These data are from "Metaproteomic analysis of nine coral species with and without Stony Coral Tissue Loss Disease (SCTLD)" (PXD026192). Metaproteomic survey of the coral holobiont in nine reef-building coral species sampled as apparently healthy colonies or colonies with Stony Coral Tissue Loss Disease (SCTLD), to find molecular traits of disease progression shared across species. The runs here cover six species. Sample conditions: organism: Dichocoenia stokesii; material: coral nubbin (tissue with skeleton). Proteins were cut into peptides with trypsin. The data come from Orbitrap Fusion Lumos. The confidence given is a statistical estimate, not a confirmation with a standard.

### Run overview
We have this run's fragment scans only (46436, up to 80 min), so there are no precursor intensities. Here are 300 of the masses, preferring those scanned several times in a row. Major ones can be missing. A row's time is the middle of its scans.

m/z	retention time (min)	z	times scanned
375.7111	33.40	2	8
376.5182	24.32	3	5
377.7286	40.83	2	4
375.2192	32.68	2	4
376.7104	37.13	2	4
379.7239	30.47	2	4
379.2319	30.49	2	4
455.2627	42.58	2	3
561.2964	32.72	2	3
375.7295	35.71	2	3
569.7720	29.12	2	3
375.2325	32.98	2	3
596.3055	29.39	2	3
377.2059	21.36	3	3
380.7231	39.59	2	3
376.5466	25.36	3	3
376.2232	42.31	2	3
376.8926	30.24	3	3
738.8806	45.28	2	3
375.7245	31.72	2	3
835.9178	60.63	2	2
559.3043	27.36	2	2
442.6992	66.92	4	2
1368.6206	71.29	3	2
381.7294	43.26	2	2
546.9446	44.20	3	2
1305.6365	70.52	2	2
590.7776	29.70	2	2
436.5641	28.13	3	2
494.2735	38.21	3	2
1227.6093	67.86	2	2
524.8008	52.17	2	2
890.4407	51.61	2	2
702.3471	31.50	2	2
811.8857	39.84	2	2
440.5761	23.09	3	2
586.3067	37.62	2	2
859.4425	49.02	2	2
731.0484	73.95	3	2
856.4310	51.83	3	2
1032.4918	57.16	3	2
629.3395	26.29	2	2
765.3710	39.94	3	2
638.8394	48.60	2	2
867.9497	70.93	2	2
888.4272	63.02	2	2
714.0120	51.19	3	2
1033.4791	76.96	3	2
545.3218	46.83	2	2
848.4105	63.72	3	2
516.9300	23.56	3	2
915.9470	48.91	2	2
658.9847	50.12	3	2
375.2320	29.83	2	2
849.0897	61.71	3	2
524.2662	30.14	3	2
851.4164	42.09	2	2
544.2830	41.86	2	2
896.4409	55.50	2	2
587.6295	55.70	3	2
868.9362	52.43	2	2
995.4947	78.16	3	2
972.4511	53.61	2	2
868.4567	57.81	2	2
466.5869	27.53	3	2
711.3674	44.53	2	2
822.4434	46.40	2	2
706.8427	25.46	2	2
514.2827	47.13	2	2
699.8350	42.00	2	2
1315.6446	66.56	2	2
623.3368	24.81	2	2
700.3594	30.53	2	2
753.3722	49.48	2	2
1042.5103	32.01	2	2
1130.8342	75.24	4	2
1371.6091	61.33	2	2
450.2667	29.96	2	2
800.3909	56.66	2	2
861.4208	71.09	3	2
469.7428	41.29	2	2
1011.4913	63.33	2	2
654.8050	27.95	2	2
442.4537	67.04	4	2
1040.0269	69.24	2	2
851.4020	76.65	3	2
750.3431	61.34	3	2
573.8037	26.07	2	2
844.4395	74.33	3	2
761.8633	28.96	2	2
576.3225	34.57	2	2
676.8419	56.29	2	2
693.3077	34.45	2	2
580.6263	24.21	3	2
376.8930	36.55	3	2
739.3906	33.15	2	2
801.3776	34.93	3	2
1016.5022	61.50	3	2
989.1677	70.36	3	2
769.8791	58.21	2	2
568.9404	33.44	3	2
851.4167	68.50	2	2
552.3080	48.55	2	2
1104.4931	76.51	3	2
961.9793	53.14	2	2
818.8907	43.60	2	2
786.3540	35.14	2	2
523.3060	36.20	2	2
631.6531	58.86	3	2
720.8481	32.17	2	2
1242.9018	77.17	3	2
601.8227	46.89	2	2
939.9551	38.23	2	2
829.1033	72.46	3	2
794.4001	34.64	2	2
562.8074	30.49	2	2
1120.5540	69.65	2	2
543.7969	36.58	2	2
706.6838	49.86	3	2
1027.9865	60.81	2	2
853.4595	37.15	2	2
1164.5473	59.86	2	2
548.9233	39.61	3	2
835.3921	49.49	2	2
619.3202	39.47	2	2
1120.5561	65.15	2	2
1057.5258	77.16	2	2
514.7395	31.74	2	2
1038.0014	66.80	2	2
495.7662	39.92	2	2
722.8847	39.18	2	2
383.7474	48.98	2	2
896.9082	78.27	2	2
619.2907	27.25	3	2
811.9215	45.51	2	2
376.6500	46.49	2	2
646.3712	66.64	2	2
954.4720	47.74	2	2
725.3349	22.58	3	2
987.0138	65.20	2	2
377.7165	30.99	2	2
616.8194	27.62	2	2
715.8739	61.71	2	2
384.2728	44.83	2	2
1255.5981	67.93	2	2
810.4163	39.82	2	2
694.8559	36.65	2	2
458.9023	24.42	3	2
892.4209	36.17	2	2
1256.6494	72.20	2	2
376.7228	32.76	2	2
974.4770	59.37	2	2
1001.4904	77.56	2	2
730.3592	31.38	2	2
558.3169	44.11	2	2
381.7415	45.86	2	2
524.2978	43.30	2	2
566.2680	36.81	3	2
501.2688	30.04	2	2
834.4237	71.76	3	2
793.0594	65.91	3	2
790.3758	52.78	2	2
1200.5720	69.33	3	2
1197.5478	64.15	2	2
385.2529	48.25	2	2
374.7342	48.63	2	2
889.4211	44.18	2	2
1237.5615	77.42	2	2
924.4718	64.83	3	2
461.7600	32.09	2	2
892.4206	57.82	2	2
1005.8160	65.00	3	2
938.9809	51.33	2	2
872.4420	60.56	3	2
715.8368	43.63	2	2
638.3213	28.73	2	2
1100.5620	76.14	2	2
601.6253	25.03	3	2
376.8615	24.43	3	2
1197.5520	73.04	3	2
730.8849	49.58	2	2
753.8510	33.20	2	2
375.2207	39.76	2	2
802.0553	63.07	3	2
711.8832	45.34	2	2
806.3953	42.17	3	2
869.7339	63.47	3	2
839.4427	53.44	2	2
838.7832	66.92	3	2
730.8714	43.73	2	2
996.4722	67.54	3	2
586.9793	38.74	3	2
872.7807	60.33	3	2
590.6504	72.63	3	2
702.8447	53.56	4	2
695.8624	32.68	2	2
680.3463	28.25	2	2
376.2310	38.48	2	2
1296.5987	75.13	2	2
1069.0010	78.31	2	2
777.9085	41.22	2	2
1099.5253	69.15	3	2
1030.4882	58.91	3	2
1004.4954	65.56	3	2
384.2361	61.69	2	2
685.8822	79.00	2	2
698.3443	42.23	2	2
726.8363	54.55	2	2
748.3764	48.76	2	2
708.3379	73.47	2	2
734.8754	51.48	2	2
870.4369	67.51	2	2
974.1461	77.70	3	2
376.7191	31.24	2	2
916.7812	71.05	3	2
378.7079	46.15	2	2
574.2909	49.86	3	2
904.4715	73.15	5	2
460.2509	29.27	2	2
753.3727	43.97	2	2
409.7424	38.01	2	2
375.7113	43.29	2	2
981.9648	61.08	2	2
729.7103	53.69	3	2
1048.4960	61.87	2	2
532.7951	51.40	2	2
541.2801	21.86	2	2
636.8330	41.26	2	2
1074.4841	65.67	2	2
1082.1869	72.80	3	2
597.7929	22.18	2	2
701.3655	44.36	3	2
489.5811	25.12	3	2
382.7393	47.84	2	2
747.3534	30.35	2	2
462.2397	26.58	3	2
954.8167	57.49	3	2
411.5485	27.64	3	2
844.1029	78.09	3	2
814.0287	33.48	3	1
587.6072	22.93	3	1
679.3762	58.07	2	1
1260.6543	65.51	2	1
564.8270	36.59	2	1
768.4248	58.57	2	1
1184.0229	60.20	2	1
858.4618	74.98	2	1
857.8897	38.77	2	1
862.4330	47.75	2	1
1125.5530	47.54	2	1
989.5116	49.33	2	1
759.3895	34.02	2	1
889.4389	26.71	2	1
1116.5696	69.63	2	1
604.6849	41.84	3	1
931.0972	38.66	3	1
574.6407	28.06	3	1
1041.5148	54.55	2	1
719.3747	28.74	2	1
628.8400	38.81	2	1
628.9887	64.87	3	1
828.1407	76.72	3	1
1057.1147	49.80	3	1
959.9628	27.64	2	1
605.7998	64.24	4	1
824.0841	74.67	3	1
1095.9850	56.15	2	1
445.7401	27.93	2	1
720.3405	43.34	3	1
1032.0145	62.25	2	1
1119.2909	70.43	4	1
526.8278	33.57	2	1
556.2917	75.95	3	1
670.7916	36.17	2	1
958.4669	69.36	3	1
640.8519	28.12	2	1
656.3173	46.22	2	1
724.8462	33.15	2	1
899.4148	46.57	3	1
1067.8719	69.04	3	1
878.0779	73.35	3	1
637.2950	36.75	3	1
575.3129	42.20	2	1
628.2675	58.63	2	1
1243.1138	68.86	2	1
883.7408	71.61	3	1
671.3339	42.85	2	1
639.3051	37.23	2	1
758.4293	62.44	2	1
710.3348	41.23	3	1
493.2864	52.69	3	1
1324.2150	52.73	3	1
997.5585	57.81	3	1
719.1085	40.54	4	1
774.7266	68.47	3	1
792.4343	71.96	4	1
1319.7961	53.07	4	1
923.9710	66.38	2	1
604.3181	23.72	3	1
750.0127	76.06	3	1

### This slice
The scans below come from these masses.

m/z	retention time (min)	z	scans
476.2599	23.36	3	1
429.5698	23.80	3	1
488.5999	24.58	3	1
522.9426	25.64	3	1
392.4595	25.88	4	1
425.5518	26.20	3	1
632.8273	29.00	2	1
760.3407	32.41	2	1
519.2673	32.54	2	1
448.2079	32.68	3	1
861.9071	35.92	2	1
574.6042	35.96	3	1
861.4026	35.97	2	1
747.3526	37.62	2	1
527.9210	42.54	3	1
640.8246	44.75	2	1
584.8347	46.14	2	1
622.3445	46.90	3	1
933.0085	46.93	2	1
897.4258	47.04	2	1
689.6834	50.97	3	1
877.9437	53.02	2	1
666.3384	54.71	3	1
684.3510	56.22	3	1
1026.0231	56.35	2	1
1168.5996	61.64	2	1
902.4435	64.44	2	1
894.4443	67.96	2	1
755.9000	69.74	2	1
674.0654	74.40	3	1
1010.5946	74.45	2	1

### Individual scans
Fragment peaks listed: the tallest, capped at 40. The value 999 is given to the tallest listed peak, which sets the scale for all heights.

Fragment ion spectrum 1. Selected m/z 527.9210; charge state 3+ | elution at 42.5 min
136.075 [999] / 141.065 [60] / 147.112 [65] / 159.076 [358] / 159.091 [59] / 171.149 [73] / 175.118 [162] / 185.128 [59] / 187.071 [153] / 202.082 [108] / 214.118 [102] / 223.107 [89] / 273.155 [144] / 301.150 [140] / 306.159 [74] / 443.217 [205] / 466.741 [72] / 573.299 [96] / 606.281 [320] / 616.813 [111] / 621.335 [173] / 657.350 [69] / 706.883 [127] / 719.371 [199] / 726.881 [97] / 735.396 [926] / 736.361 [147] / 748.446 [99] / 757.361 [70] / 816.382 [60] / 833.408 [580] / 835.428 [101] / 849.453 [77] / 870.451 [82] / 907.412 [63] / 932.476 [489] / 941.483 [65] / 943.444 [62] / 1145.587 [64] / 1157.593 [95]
Proposed sequence: DAYSGGVVNLYHMR
Confidence: 99%
Ion assignments:
- Imm-Y, 136.075
- a2, 159.076
- y1, 175.118
- b2, 187.071
- int(SGG), 202.082
- int(VN), 214.118
- int(SGGV), 301.150
- y2, 306.159
- y3, 443.217
- y7(2+), 466.741
- y10(2+), 573.299
- y4, 606.281
- y11(2+), 616.813
- y5, 719.371
- y6-17, 816.382
- y6, 833.408
- y7, 932.476
- y10, 1145.587

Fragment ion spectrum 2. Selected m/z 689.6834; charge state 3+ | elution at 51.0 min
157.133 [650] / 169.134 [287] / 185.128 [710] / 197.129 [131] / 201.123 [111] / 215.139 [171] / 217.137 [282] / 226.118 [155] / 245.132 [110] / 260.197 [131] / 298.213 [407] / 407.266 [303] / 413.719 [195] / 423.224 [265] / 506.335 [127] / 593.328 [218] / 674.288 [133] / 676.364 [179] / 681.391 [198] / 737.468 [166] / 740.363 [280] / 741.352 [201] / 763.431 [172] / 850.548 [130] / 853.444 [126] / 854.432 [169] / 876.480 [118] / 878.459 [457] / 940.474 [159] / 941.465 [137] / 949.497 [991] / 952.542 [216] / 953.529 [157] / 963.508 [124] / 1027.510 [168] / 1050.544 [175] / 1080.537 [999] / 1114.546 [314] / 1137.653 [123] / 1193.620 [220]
Proposed sequence: unknown

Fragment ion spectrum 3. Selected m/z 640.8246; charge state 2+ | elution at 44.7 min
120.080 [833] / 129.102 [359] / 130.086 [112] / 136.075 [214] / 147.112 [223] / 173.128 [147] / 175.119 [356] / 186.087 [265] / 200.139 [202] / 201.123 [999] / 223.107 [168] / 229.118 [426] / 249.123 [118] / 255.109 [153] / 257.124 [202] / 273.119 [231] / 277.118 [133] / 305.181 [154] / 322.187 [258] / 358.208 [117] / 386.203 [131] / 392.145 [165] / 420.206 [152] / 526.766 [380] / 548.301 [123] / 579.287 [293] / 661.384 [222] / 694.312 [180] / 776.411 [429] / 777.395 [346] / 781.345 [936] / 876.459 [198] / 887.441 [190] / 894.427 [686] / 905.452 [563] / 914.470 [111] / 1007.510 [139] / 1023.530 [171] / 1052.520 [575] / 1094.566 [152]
Proposed sequence: DLFEDLKDGTK
Confidence: 99%
Ion assignments:
- Imm-F, 120.080
- y1-18, 129.102
- y1-17, 130.086
- y1, 147.112
- a2, 201.123
- b2, 229.118
- int(FE-28), 249.123
- int(FE), 277.118
- y3, 305.181
- y6-18(2+), 322.187
- int(FED), 392.145
- y4, 420.206
- y9(2+), 526.766
- y5, 548.301
- y6, 661.384
- y7, 776.411
- y8-18, 887.441
- y8, 905.452
- y9, 1052.520

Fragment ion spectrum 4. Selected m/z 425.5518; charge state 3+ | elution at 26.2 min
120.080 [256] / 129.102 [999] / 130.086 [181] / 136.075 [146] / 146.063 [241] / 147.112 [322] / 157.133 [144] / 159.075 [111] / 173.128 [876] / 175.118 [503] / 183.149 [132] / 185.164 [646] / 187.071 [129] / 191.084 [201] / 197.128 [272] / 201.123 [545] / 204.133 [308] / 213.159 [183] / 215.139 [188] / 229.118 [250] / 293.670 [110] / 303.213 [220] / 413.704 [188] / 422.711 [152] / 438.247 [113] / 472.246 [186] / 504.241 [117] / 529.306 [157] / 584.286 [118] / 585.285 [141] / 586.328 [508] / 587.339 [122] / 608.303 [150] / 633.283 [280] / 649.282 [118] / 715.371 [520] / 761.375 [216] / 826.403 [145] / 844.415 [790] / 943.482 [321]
Proposed sequence: MSLVEEGPEKR
Confidence: 99%
Ion assignments:
- y1, 175.118
- a2, 191.084
- y5(2+), 293.670
- y2, 303.213
- y7-18(2+), 413.704
- y7(2+), 422.711
- y8(2+), 472.246
- y4, 529.306
- y5, 586.328
- y6, 715.371
- y7-18, 826.403
- y7, 844.415
- y8, 943.482

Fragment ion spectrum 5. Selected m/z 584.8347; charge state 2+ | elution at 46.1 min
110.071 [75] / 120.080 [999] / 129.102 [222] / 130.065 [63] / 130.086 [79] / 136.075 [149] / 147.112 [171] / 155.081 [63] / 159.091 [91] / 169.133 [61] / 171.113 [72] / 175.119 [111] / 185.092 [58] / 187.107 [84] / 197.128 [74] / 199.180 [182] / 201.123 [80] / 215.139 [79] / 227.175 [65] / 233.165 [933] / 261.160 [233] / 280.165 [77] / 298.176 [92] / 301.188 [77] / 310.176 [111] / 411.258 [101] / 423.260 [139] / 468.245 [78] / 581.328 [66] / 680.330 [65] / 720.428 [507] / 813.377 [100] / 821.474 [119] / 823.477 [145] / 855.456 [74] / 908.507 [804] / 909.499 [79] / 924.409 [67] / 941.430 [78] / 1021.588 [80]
Proposed sequence: FLSTPSILYK
Confidence: 99%
Ion assignments:
- Imm-F, 120.080
- y1-18, 129.102
- y1-17, 130.086
- Imm-Y, 136.075
- y1, 147.112
- int(PS), 185.092
- int(IL-28), 199.180
- int(LS), 201.123
- int(IL), 227.175
- a2, 233.165
- b2, 261.160
- int(PSI-18), 280.165
- int(PSI), 298.176
- y2, 310.176
- int(PSIL), 411.258
- y3, 423.260
- y6, 720.428
- y7, 821.474
- y8, 908.507
- y9, 1021.588

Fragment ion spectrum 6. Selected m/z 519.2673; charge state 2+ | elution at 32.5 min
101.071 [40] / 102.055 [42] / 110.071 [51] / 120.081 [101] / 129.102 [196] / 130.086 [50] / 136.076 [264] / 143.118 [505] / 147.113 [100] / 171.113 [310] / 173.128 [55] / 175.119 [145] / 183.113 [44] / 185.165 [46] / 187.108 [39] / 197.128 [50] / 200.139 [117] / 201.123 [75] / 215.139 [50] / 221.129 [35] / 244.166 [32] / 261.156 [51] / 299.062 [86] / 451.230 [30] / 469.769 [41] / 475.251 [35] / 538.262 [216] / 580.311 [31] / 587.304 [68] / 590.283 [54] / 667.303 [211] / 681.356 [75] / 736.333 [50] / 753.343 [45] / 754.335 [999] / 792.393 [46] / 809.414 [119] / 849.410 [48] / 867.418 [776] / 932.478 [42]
Proposed sequence: AVISESFER
Confidence: 99%
Ion assignments:
- Imm-E, 102.055
- Imm-F, 120.081
- a2, 143.118
- b2, 171.113
- int(IS-28), 173.128
- y1, 175.119
- int(IS-18), 183.113
- int(IS), 201.123
- y3, 451.230
- y4, 538.262
- b6, 587.304
- y5, 667.303
- y6-18, 736.333
- y6, 754.335
- y7-18, 849.410
- y7, 867.418

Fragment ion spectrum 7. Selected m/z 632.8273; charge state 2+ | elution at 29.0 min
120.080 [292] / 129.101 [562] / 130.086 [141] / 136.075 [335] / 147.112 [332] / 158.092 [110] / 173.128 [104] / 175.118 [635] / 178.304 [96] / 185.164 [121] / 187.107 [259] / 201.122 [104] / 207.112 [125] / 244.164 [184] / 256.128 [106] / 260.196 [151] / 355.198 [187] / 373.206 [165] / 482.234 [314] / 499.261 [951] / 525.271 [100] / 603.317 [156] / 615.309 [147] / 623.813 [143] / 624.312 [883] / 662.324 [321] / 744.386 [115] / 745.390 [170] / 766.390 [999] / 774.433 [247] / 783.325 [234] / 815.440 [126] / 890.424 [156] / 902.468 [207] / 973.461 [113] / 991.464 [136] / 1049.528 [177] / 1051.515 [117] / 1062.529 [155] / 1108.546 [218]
Proposed sequence: RLNDFPM[Oxidation]TVR
Confidence: 98%
Ion assignments:
- Imm-F, 120.080
- y1-17, 158.092
- int(TV-28), 173.128
- y1, 175.118
- int(TV), 201.122
- b4-17, 482.234
- b4, 499.261
- p-18(2+), 623.813
- p-17(2+), 624.312
- y6, 766.390
- b7, 890.424
- b8-18, 973.461
- b8, 991.464
- y9, 1108.546

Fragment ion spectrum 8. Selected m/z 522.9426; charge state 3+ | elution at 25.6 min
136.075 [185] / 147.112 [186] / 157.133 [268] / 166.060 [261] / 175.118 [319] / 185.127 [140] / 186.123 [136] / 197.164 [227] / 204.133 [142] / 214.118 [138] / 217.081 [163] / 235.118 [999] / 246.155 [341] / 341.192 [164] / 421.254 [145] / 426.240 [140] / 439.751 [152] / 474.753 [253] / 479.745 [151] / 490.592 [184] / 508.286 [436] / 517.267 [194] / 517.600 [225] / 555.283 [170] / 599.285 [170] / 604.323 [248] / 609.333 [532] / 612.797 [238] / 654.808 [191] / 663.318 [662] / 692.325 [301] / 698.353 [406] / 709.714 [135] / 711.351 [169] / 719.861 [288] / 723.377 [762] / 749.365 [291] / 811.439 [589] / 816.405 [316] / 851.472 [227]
Proposed sequence: PHVNVGTIGHVDHGK
Confidence: 90%
Ion assignments:
- y1, 147.112
- y2-18, 186.123
- y2, 204.133
- b2, 235.118
- y3, 341.192
- y14(3+), 490.592
- p-17(3+), 517.267
- p-17(3+) iso1, 517.600
- y5, 555.283
- b6, 604.323
- y7, 749.365

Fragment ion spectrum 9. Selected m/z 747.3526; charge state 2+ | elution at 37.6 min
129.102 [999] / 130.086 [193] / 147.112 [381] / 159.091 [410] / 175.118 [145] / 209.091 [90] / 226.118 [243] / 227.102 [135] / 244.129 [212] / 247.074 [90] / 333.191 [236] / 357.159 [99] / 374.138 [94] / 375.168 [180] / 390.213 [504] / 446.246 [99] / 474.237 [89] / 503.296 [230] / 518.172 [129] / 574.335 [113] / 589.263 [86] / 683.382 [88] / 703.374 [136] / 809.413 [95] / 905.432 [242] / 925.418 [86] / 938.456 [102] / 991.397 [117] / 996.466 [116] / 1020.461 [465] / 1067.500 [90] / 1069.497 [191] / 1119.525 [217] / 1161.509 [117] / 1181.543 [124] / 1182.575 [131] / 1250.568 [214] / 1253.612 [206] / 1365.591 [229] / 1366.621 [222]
Proposed sequence: KDMVDSDEALGWK
Confidence: 99%
Ion assignments:
- y1-18, 129.102
- y1-17, 130.086
- y1, 147.112
- Imm-W, 159.091
- b2-18, 226.118
- b2-17, 227.102
- b2, 244.129
- int(DM), 247.074
- y2, 333.191
- b3-18, 357.159
- b3, 375.168
- y3, 390.213
- b4, 474.237
- y4, 503.296
- y5, 574.335
- b5, 589.263
- y6, 703.374
- y8, 905.432
- b9, 991.397
- y9, 1020.461
- y10, 1119.525
- b11, 1161.509
- y11, 1250.568
- y12, 1365.591

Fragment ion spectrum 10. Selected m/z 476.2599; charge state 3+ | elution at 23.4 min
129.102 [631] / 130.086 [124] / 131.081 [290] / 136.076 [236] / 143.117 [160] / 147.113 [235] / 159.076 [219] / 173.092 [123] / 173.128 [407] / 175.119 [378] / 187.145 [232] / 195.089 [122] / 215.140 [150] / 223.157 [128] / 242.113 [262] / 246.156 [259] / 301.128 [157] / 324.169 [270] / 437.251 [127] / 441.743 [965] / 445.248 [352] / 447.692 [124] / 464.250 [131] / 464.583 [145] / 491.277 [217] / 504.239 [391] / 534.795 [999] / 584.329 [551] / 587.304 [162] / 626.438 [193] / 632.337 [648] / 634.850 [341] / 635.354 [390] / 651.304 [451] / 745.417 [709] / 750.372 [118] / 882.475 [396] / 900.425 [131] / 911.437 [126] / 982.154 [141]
Proposed sequence: GTTVSVHLKEEAR
Confidence: 99%
Ion assignments:
- a2, 131.081
- b2, 159.076
- y1, 175.119
- b3-18, 242.113
- y2, 246.156
- int(SVH), 324.169
- int(SVHL), 437.251
- y7(2+), 441.743
- y8(2+), 491.277
- y4, 504.239
- y9(2+), 534.795
- y10(2+), 584.329
- y5, 632.337
- y11(2+), 634.850
- y11(2+) iso1, 635.354
- y6, 745.417
- y7, 882.475

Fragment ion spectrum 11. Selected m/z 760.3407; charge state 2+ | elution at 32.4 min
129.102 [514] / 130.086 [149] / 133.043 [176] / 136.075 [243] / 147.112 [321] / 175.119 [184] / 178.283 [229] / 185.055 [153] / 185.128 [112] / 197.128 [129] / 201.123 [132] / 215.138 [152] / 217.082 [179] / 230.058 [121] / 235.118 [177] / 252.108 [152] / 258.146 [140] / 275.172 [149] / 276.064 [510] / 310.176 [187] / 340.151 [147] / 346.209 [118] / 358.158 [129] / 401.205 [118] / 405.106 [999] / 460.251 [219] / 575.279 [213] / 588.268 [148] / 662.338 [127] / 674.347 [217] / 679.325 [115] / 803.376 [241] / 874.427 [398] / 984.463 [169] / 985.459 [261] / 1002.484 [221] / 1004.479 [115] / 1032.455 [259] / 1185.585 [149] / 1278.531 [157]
Proposed sequence: C[Carbamidomethyl]DELQAEVDNAQK
Confidence: 99%
Ion assignments:
- y1-18, 129.102
- y1-17, 130.086
- a1, 133.043
- y1, 147.112
- y2-17, 258.146
- y2, 275.172
- b2, 276.064
- int(DEL-18), 340.151
- y3, 346.209
- int(DEL), 358.158
- b3, 405.106
- y4, 460.251
- y5, 575.279
- y6, 674.347
- y8, 874.427
- y9-18, 984.463
- y9-17, 985.459
- y9, 1002.484

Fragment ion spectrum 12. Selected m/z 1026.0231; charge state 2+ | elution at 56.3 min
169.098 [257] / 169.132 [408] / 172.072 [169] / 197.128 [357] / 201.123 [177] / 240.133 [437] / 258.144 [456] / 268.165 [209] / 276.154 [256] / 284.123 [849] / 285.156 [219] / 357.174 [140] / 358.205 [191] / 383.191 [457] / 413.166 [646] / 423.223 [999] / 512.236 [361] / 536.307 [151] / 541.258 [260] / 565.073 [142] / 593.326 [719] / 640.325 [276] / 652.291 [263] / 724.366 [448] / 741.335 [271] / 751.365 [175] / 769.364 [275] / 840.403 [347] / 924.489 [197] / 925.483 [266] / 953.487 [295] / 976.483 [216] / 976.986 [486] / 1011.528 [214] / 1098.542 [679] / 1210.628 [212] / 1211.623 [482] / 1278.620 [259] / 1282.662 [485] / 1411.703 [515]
Proposed sequence: unidentified

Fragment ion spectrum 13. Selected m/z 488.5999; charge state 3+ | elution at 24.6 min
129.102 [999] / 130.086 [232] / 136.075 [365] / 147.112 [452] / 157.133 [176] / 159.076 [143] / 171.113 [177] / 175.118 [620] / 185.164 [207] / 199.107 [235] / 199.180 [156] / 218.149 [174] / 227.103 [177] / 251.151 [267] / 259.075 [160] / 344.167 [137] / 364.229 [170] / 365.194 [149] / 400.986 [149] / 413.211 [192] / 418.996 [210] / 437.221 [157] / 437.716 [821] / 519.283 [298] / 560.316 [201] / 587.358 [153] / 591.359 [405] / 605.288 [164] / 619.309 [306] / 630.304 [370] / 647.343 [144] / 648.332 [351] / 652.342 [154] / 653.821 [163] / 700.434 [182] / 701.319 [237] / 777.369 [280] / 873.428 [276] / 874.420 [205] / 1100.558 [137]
Proposed sequence: ILHLNPEQEKDK
Confidence: 99%
Ion assignments:
- y1-18, 129.102
- y1-17, 130.086
- y1, 147.112
- a2, 199.180
- b3, 364.229
- int(HLN), 365.194
- y10(3+), 413.211
- y7(2+), 437.221
- y4, 519.283
- b5, 591.359
- y10(2+), 619.309
- y5-17, 630.304
- y5, 647.343
- y7, 873.428
- y9, 1100.558

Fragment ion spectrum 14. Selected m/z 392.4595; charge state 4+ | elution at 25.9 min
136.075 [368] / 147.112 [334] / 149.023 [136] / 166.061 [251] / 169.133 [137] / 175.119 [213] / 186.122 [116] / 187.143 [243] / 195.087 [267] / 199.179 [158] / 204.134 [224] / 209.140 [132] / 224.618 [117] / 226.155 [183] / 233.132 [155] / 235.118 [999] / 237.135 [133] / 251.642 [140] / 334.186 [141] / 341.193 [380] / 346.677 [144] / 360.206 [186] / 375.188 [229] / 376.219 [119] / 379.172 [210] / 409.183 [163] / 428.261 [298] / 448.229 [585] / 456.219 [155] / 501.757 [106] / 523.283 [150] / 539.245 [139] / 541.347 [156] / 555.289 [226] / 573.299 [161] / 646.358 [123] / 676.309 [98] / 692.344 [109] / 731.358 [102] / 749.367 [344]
Same neutral mass as scan 8, at another charge and at about the same time. Shared peaks include scan 8's b2, y1, y2, y3, y5 and y7.
Proposed sequence: PHVNVGTIGHVDHGK
Confidence: 85%
Not ruled out: other (15%)
Ion assignments:
- y1, 147.112
- y2-18, 186.122
- int(GH), 195.087
- y2, 204.134
- int(HV-28), 209.140
- b4(2+), 224.618
- b2, 235.118
- int(HV), 237.135
- b3, 334.186
- y3, 341.193
- y6(2+), 346.677
- y7(2+), 375.188
- int(GHVD), 409.183
- b4, 448.229
- y4, 456.219
- y10-18(2+), 501.757
- y5, 555.289
- y6, 692.344
- y7-18, 731.358
- y7, 749.367

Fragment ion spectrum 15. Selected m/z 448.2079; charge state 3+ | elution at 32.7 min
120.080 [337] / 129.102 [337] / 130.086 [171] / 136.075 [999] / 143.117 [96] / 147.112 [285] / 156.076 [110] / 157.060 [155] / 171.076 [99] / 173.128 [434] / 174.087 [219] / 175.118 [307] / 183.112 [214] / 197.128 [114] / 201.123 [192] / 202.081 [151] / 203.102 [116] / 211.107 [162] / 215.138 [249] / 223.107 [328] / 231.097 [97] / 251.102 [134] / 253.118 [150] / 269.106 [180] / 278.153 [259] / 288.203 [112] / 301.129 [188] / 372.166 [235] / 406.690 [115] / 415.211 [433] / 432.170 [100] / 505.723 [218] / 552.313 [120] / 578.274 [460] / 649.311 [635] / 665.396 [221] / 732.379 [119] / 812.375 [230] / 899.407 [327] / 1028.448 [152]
Proposed sequence: NSLESYAYHMK
Confidence: 99%
Ion assignments:
- y1-18, 129.102
- y1-17, 130.086
- Imm-Y, 136.075
- y1, 147.112
- int(SL-28), 173.128
- a2, 174.087
- int(SL-18), 183.112
- int(SL), 201.123
- b2, 202.081
- int(SY-28), 223.107
- int(SY), 251.102
- int(HM), 269.106
- y2, 278.153
- int(YH), 301.129
- int(AYH), 372.166
- y6(2+), 406.690
- y3, 415.211
- int(YHM), 432.170
- y8-18(2+), 505.723
- y4, 578.274
- y5, 649.311
- y6, 812.375
- y7, 899.407
- y8, 1028.448

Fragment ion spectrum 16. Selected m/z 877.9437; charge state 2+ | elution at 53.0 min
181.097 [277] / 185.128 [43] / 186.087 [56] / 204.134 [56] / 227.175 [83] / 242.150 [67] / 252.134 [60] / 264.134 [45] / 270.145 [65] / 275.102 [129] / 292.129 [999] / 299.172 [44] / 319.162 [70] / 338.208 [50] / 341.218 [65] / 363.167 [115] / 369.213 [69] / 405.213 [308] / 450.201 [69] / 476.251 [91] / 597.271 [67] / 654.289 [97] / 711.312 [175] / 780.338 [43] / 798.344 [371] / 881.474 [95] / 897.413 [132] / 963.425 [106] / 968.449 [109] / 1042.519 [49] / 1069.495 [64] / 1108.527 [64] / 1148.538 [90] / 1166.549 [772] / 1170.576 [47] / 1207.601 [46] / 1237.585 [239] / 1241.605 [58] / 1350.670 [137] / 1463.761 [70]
Proposed sequence: YQILAPTAVAGGFM[Oxidation]DGK
Confidence: 99%
Ion assignments:
- int(LA), 185.128
- int(AGG), 186.087
- y2, 204.134
- int(IL), 227.175
- int(QI), 242.150
- int(APT-18), 252.134
- a2, 264.134
- int(APT), 270.145
- b2-17, 275.102
- b2, 292.129
- int(AVAG), 299.172
- y3, 319.162
- int(PTAV), 369.213
- b3, 405.213
- y8-18, 780.338
- y8, 798.344
- y9, 897.413
- y10, 968.449
- y11, 1069.495
- y12-18, 1148.538
- y12, 1166.549
- y13, 1237.585
- y14, 1350.670
- y15, 1463.761

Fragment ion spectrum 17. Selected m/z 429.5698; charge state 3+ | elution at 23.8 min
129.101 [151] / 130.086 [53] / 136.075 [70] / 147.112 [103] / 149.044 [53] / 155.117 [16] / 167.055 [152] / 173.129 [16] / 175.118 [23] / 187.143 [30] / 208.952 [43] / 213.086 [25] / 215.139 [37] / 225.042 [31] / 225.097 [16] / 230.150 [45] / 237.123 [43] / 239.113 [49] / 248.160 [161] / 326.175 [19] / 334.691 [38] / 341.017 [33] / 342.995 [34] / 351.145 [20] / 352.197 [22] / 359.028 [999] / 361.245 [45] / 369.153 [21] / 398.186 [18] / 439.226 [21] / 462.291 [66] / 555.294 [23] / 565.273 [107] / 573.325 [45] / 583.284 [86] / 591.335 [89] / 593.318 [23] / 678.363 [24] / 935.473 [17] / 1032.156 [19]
Proposed sequence: unidentified

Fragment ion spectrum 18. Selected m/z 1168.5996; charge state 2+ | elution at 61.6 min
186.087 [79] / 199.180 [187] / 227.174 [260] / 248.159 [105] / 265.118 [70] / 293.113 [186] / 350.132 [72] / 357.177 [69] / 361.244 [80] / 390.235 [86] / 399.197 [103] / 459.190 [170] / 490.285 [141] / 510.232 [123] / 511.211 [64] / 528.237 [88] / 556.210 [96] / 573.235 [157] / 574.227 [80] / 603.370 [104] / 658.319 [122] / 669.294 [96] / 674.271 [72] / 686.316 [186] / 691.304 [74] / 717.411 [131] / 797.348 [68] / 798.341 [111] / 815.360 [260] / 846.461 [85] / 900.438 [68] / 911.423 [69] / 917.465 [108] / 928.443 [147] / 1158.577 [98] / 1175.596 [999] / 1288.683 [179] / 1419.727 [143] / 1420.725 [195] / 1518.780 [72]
Proposed sequence: ILYEGQNIMIPTMDNLE[Methyl]VTK
Confidence: 25%
Not ruled out: other (75%)
Ion assignments:
- int(GQ), 186.087
- a2, 199.180
- b2, 227.174
- y2, 248.159
- int(YE-28), 265.118
- int(YE), 293.113
- int(YEG), 350.132
- b3, 390.235
- y4, 490.285
- y5, 603.370
- y6, 717.411
- b10-17, 1158.577
- b10, 1175.596
- y13, 1518.780

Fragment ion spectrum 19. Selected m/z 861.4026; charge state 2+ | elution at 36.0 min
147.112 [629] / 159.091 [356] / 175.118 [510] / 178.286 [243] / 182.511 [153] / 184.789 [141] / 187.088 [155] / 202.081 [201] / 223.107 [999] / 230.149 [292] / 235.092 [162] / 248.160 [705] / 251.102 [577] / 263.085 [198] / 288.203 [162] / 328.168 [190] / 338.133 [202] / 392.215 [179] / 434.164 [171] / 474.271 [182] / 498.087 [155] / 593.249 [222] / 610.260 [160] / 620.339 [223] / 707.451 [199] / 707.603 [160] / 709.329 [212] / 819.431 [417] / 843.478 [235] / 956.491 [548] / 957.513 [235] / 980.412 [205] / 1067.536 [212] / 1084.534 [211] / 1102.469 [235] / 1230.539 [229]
Proposed sequence: SYSNWQHAQQMLTK
Confidence: 90%
Ion assignments:
- y1, 147.112
- Imm-W, 159.091
- int(SN), 202.081
- a2, 223.107
- y2-18, 230.149
- y2, 248.160
- b2, 251.102
- b3, 338.133
- b4-18, 434.164
- y4-18, 474.271
- y5, 620.339
- y7, 819.431
- y8, 956.491
- y9-17, 1067.536
- b9, 1102.469
- b10, 1230.539

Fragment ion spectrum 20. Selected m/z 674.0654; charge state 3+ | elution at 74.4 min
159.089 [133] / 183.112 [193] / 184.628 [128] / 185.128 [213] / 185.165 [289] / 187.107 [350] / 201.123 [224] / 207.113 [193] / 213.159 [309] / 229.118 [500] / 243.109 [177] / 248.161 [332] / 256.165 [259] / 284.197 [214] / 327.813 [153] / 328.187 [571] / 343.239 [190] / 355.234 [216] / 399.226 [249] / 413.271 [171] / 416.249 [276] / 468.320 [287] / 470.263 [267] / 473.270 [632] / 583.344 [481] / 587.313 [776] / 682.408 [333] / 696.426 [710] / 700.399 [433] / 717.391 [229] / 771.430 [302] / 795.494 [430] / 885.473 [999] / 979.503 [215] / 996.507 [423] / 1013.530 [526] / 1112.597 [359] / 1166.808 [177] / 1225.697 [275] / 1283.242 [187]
Proposed sequence: LDVLAALVLVQNALNGPATK
Confidence: 99%
Ion assignments:
- int(LA), 185.128
- int(VL-28), 185.165
- a2, 201.123
- int(VL), 213.159
- b2, 229.118
- int(QN), 243.109
- y2, 248.161
- int(LAA), 256.165
- int(VLA), 284.197
- b3, 328.187
- int(VLAA), 355.234
- y4-17, 399.226
- y4, 416.249
- y5, 473.270
- b6, 583.344
- y6, 587.313
- b7, 696.426
- y7, 700.399
- y8, 771.430
- b8, 795.494
- y9, 885.473
- y10-17, 996.507
- y10, 1013.530
- y11, 1112.597
- y12, 1225.697

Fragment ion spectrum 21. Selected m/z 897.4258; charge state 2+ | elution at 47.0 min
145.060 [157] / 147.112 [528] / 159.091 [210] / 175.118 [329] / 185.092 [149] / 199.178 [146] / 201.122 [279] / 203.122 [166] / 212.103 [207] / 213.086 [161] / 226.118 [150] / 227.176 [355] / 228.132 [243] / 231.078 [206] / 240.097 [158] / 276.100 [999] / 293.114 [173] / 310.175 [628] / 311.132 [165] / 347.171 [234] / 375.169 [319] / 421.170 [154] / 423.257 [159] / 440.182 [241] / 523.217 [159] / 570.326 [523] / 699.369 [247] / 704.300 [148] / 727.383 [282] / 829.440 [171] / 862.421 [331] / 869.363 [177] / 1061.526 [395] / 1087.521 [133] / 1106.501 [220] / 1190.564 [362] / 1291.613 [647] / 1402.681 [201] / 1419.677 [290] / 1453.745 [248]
Proposed sequence: SGMVQTEAQYEFIYK
Confidence: 99%
Ion assignments:
- b2, 145.060
- y1, 147.112
- int(VQ), 228.132
- b3, 276.100
- int(YE), 293.114
- y2, 310.175
- a4, 347.171
- b4, 375.169
- int(QYE), 421.170
- y3, 423.257
- int(YEF), 440.182
- y4, 570.326
- y5, 699.369
- y6, 862.421
- y8, 1061.526
- y9, 1190.564
- y10, 1291.613
- y11, 1419.677

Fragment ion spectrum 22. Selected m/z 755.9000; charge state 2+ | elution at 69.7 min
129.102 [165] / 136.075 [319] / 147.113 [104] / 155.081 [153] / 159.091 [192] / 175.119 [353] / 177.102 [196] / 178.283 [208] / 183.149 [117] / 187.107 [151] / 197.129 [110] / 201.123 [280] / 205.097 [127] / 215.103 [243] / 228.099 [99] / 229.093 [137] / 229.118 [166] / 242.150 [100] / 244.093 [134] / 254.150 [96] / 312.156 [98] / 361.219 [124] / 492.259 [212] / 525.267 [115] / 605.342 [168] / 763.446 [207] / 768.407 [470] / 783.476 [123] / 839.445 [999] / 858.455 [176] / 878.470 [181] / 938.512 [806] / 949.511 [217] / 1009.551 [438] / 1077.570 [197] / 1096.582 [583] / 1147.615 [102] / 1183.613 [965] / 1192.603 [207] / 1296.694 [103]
Proposed sequence: unknown

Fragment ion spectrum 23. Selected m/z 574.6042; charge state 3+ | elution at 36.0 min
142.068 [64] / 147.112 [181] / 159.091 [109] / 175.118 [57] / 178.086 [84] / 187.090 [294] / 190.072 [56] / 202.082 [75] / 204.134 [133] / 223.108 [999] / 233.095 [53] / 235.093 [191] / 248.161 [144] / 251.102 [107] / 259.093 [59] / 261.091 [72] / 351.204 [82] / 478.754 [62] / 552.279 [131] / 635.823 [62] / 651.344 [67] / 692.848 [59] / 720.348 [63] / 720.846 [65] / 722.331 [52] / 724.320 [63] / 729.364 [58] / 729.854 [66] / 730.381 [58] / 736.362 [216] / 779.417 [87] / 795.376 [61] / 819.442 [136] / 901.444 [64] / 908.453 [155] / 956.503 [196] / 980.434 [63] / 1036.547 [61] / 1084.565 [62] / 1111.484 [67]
Same neutral mass as scan 19, in a different charge state and at about the same time. The peaks in common include that scan's b2, y1, y2, y7 and y8.
Proposed sequence: SYSNWQHAQQMLTK
Confidence: 90%
Ion assignments:
- y1, 147.112
- Imm-W, 159.091
- int(SN), 202.082
- a2, 223.108
- b2-18, 233.095
- y2, 248.161
- b2, 251.102
- y8(2+), 478.754
- y10(2+), 635.823
- y11(2+), 692.848
- y12(2+), 736.362
- y7, 819.442
- y8, 956.503
- y9, 1084.565

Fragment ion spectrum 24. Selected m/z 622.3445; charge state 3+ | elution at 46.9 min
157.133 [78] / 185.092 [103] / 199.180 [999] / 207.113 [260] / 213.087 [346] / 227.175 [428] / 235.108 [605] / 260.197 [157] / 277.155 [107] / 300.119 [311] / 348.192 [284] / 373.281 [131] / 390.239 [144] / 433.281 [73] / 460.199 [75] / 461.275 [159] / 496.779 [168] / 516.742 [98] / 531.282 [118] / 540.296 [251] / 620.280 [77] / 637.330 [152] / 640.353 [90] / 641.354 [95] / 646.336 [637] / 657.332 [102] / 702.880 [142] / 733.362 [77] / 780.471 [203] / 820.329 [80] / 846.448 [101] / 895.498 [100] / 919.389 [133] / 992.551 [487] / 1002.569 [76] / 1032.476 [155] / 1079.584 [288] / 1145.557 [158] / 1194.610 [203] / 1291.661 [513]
Proposed sequence: IIYALPDSPDGNHVLLK
Confidence: 99%
Ion assignments:
- int(SP), 185.092
- a2, 199.180
- int(YA-28), 207.113
- int(PD), 213.087
- b2, 227.175
- int(YA), 235.108
- y2, 260.197
- int(IY), 277.155
- int(PDS), 300.119
- int(IYA), 348.192
- y3, 373.281
- b3, 390.239
- a4, 433.281
- b4, 461.275
- y9(2+), 496.779
- y10(2+), 540.296
- int(PDGNHV), 620.280
- y12-18(2+), 637.330
- y12(2+), 646.336
- y13(2+), 702.880
- y7, 780.471
- y8, 895.498
- y9, 992.551
- y10, 1079.584
- y11, 1194.610
- y12, 1291.661

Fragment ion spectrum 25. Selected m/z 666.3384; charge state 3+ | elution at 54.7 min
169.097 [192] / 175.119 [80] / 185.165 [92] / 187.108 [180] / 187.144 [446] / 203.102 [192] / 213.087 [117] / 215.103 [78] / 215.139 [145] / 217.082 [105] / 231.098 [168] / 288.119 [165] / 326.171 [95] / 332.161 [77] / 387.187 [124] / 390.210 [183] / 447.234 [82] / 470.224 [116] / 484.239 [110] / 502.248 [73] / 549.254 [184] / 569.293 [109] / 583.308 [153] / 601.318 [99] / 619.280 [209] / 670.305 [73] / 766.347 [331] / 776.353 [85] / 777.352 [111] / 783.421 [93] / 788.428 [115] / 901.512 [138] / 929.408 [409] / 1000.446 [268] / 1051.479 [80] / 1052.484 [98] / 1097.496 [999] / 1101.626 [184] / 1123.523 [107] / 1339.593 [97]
Proposed sequence: TITDAVVTVPAYFNDSQR
Confidence: 99%
Ion assignments:
- int(PA), 169.097
- y1, 175.119
- a2, 187.144
- b2, 215.139
- int(TD), 217.082
- int(TDA), 288.119
- int(PAY), 332.161
- int(TDAV), 387.187
- y3, 390.210
- b5-18, 484.239
- b5, 502.248
- y9(2+), 549.254
- b6-18, 583.308
- b6, 601.318
- y5, 619.280
- y6, 766.347
- b8-18, 783.421
- y7, 929.408
- y8, 1000.446
- y9, 1097.496

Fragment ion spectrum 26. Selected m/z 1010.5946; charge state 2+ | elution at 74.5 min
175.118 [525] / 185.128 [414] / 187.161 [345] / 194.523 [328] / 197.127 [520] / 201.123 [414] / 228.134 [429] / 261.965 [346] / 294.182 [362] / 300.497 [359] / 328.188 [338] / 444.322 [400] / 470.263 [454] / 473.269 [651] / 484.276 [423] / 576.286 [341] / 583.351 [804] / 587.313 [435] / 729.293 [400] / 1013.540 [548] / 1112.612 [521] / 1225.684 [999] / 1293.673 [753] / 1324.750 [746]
Same neutral mass as scan 20, at another charge and at about the same time. Recurring here: that scan's b3, b6, y5, y6, y10, y11 and y12.
Proposed sequence: LDVLAALVLVQNALNGPATK
Confidence: 90%
Ion assignments:
- int(LA), 185.128
- a2, 201.123
- int(VQ), 228.134
- b3, 328.188
- y5, 473.269
- b6, 583.351
- y6, 587.313
- y10, 1013.540
- y11, 1112.612
- y12, 1225.684
- y13, 1324.750

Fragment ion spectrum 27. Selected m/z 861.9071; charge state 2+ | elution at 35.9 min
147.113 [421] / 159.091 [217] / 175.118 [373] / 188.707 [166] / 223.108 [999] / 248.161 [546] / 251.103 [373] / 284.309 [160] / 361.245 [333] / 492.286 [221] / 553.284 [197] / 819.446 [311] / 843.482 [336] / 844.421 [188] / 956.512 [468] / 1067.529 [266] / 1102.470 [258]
Proposed sequence: SYSNWQHAQQMLTK at M+1
Confidence: 99%
Ion assignments:
- y1, 147.113
- Imm-W, 159.091
- a2, 223.108
- y2, 248.161
- b2, 251.103
- y3, 361.245
- y4, 492.286
- y7, 819.446
- y9-17, 1067.529
- b9, 1102.470

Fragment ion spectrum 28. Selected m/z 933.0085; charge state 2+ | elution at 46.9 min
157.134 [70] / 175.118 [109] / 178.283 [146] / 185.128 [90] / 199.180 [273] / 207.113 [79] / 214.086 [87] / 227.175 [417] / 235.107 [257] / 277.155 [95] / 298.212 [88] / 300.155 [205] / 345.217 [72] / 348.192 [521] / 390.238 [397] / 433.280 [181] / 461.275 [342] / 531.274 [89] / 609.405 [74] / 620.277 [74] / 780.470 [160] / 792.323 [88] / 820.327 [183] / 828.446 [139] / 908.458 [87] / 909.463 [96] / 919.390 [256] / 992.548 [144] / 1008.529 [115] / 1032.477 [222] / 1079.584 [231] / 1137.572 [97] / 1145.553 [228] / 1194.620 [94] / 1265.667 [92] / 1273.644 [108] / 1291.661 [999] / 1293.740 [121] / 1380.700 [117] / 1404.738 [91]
Same neutral mass as scan 24, in a different charge state and at about the same time. Shared peaks include scan 24's b2, b3, b4, y7, y9, y10, y11 and y12.
Proposed sequence: IIYALPDSPDGNHVLLK
Confidence: 99%
Ion assignments:
- int(AL-28), 157.134
- int(AL), 185.128
- a2, 199.180
- int(YA-28), 207.113
- b2, 227.175
- int(YA), 235.107
- int(IY), 277.155
- int(IYA), 348.192
- b3, 390.238
- a4, 433.280
- b4, 461.275
- y5, 609.405
- int(PDGNHV), 620.277
- y7, 780.470
- y9, 992.548
- y10, 1079.584
- y11, 1194.620
- y12-18, 1273.644
- y12, 1291.661
- y13, 1404.738

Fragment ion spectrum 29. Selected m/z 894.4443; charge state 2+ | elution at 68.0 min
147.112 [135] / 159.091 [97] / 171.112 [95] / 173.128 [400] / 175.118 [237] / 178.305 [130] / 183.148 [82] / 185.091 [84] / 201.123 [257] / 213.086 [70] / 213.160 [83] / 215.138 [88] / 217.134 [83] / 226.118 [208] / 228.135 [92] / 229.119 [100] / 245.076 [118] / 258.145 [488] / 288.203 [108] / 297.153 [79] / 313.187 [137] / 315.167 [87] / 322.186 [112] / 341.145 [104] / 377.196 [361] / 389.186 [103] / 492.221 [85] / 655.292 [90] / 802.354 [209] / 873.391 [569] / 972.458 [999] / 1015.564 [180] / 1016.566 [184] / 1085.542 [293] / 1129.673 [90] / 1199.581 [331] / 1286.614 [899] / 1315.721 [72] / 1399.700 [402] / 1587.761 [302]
Proposed sequence: TVGM[Oxidation]LANIVAFYDMAR
Confidence: 99%
Ion assignments:
- int(VA), 171.112
- a2, 173.128
- y1, 175.118
- b2, 201.123
- int(IV), 213.160
- int(NI), 228.135
- b3, 258.145
- y3, 377.196
- int(GM[Oxidation]LA), 389.186
- y4, 492.221
- y6, 802.354
- y7, 873.391
- y8, 972.458
- y9, 1085.542
- y10, 1199.581
- y14, 1587.761

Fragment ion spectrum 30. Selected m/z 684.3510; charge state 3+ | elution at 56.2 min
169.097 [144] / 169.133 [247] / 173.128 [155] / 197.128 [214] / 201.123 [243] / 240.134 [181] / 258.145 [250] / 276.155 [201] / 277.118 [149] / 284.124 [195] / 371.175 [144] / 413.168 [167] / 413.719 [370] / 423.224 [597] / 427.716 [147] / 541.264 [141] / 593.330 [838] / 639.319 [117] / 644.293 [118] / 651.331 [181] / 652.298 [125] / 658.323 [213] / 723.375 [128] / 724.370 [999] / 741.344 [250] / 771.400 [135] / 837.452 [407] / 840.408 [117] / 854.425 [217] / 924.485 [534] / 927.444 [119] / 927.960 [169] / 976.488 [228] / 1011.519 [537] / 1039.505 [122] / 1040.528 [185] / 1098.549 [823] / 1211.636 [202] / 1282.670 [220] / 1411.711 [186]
Proposed sequence: not identified

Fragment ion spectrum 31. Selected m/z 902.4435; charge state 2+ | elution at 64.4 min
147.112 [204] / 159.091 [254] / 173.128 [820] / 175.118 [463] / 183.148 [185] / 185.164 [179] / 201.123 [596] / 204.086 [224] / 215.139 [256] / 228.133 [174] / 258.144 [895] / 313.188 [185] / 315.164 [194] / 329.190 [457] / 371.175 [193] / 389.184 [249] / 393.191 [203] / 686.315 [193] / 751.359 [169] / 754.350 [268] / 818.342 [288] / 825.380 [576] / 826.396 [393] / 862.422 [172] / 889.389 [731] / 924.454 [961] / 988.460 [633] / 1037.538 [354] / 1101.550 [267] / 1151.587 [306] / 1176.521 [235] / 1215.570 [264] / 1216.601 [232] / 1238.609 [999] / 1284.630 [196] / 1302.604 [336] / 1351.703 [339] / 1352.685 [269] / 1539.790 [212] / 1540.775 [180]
Against scan 29, the neutral mass is about 16.00 Da heavier. Recurring here: that scan's b2, b3 and y1. Moved by the same mass: scan 29's y3 to 393.191, y6 to 818.342, y7 to 889.389, y8 to 988.460, y9 to 1101.550.
Proposed sequence: TVGM[Oxidation]LANIVAFYDM[Oxidation]AR
Confidence: 99%
Ion assignments:
- a2, 173.128
- y1, 175.118
- b2, 201.123
- b3, 258.144
- y3-64, 329.190
- int(GM[Oxidation]LA), 389.184
- y3, 393.191
- b7-17, 686.315
- y6-64, 754.350
- y6, 818.342
- y7-64, 825.380
- y7, 889.389
- y8-64, 924.454
- y8, 988.460
- y9-64, 1037.538
- y9, 1101.550
- y10-64, 1151.587
- y10, 1215.570

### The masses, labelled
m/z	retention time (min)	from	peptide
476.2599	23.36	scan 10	GTTVSVHLKEEAR
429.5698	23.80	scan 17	not assigned
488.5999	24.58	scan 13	ILHLNPEQEKDK
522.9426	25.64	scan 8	PHVNVGTIGHVDHGK
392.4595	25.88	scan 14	PHVNVGTIGHVDHGK
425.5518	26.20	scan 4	MSLVEEGPEKR
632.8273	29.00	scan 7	RLNDFPM[Oxidation]TVR
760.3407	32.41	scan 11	C[Carbamidomethyl]DELQAEVDNAQK
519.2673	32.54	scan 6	AVISESFER
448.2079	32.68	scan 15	NSLESYAYHMK
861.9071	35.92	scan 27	SYSNWQHAQQMLTK at M+1
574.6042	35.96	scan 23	SYSNWQHAQQMLTK
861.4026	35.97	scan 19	SYSNWQHAQQMLTK
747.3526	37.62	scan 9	KDMVDSDEALGWK
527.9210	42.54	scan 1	DAYSGGVVNLYHMR
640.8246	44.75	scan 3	DLFEDLKDGTK
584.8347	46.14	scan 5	FLSTPSILYK
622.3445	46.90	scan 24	IIYALPDSPDGNHVLLK
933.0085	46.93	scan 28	IIYALPDSPDGNHVLLK
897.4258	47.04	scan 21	SGMVQTEAQYEFIYK
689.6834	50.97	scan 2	not assigned
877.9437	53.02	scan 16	YQILAPTAVAGGFM[Oxidation]DGK
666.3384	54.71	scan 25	TITDAVVTVPAYFNDSQR
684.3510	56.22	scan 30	not assigned
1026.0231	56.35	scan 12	not assigned
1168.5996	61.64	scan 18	ILYEGQNIMIPTMDNLE[Methyl]VTK (only a guess)
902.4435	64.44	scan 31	TVGM[Oxidation]LANIVAFYDM[Oxidation]AR
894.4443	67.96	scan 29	TVGM[Oxidation]LANIVAFYDMAR
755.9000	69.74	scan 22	not assigned
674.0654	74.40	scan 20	LDVLAALVLVQNALNGPATK
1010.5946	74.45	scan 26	LDVLAALVLVQNALNGPATK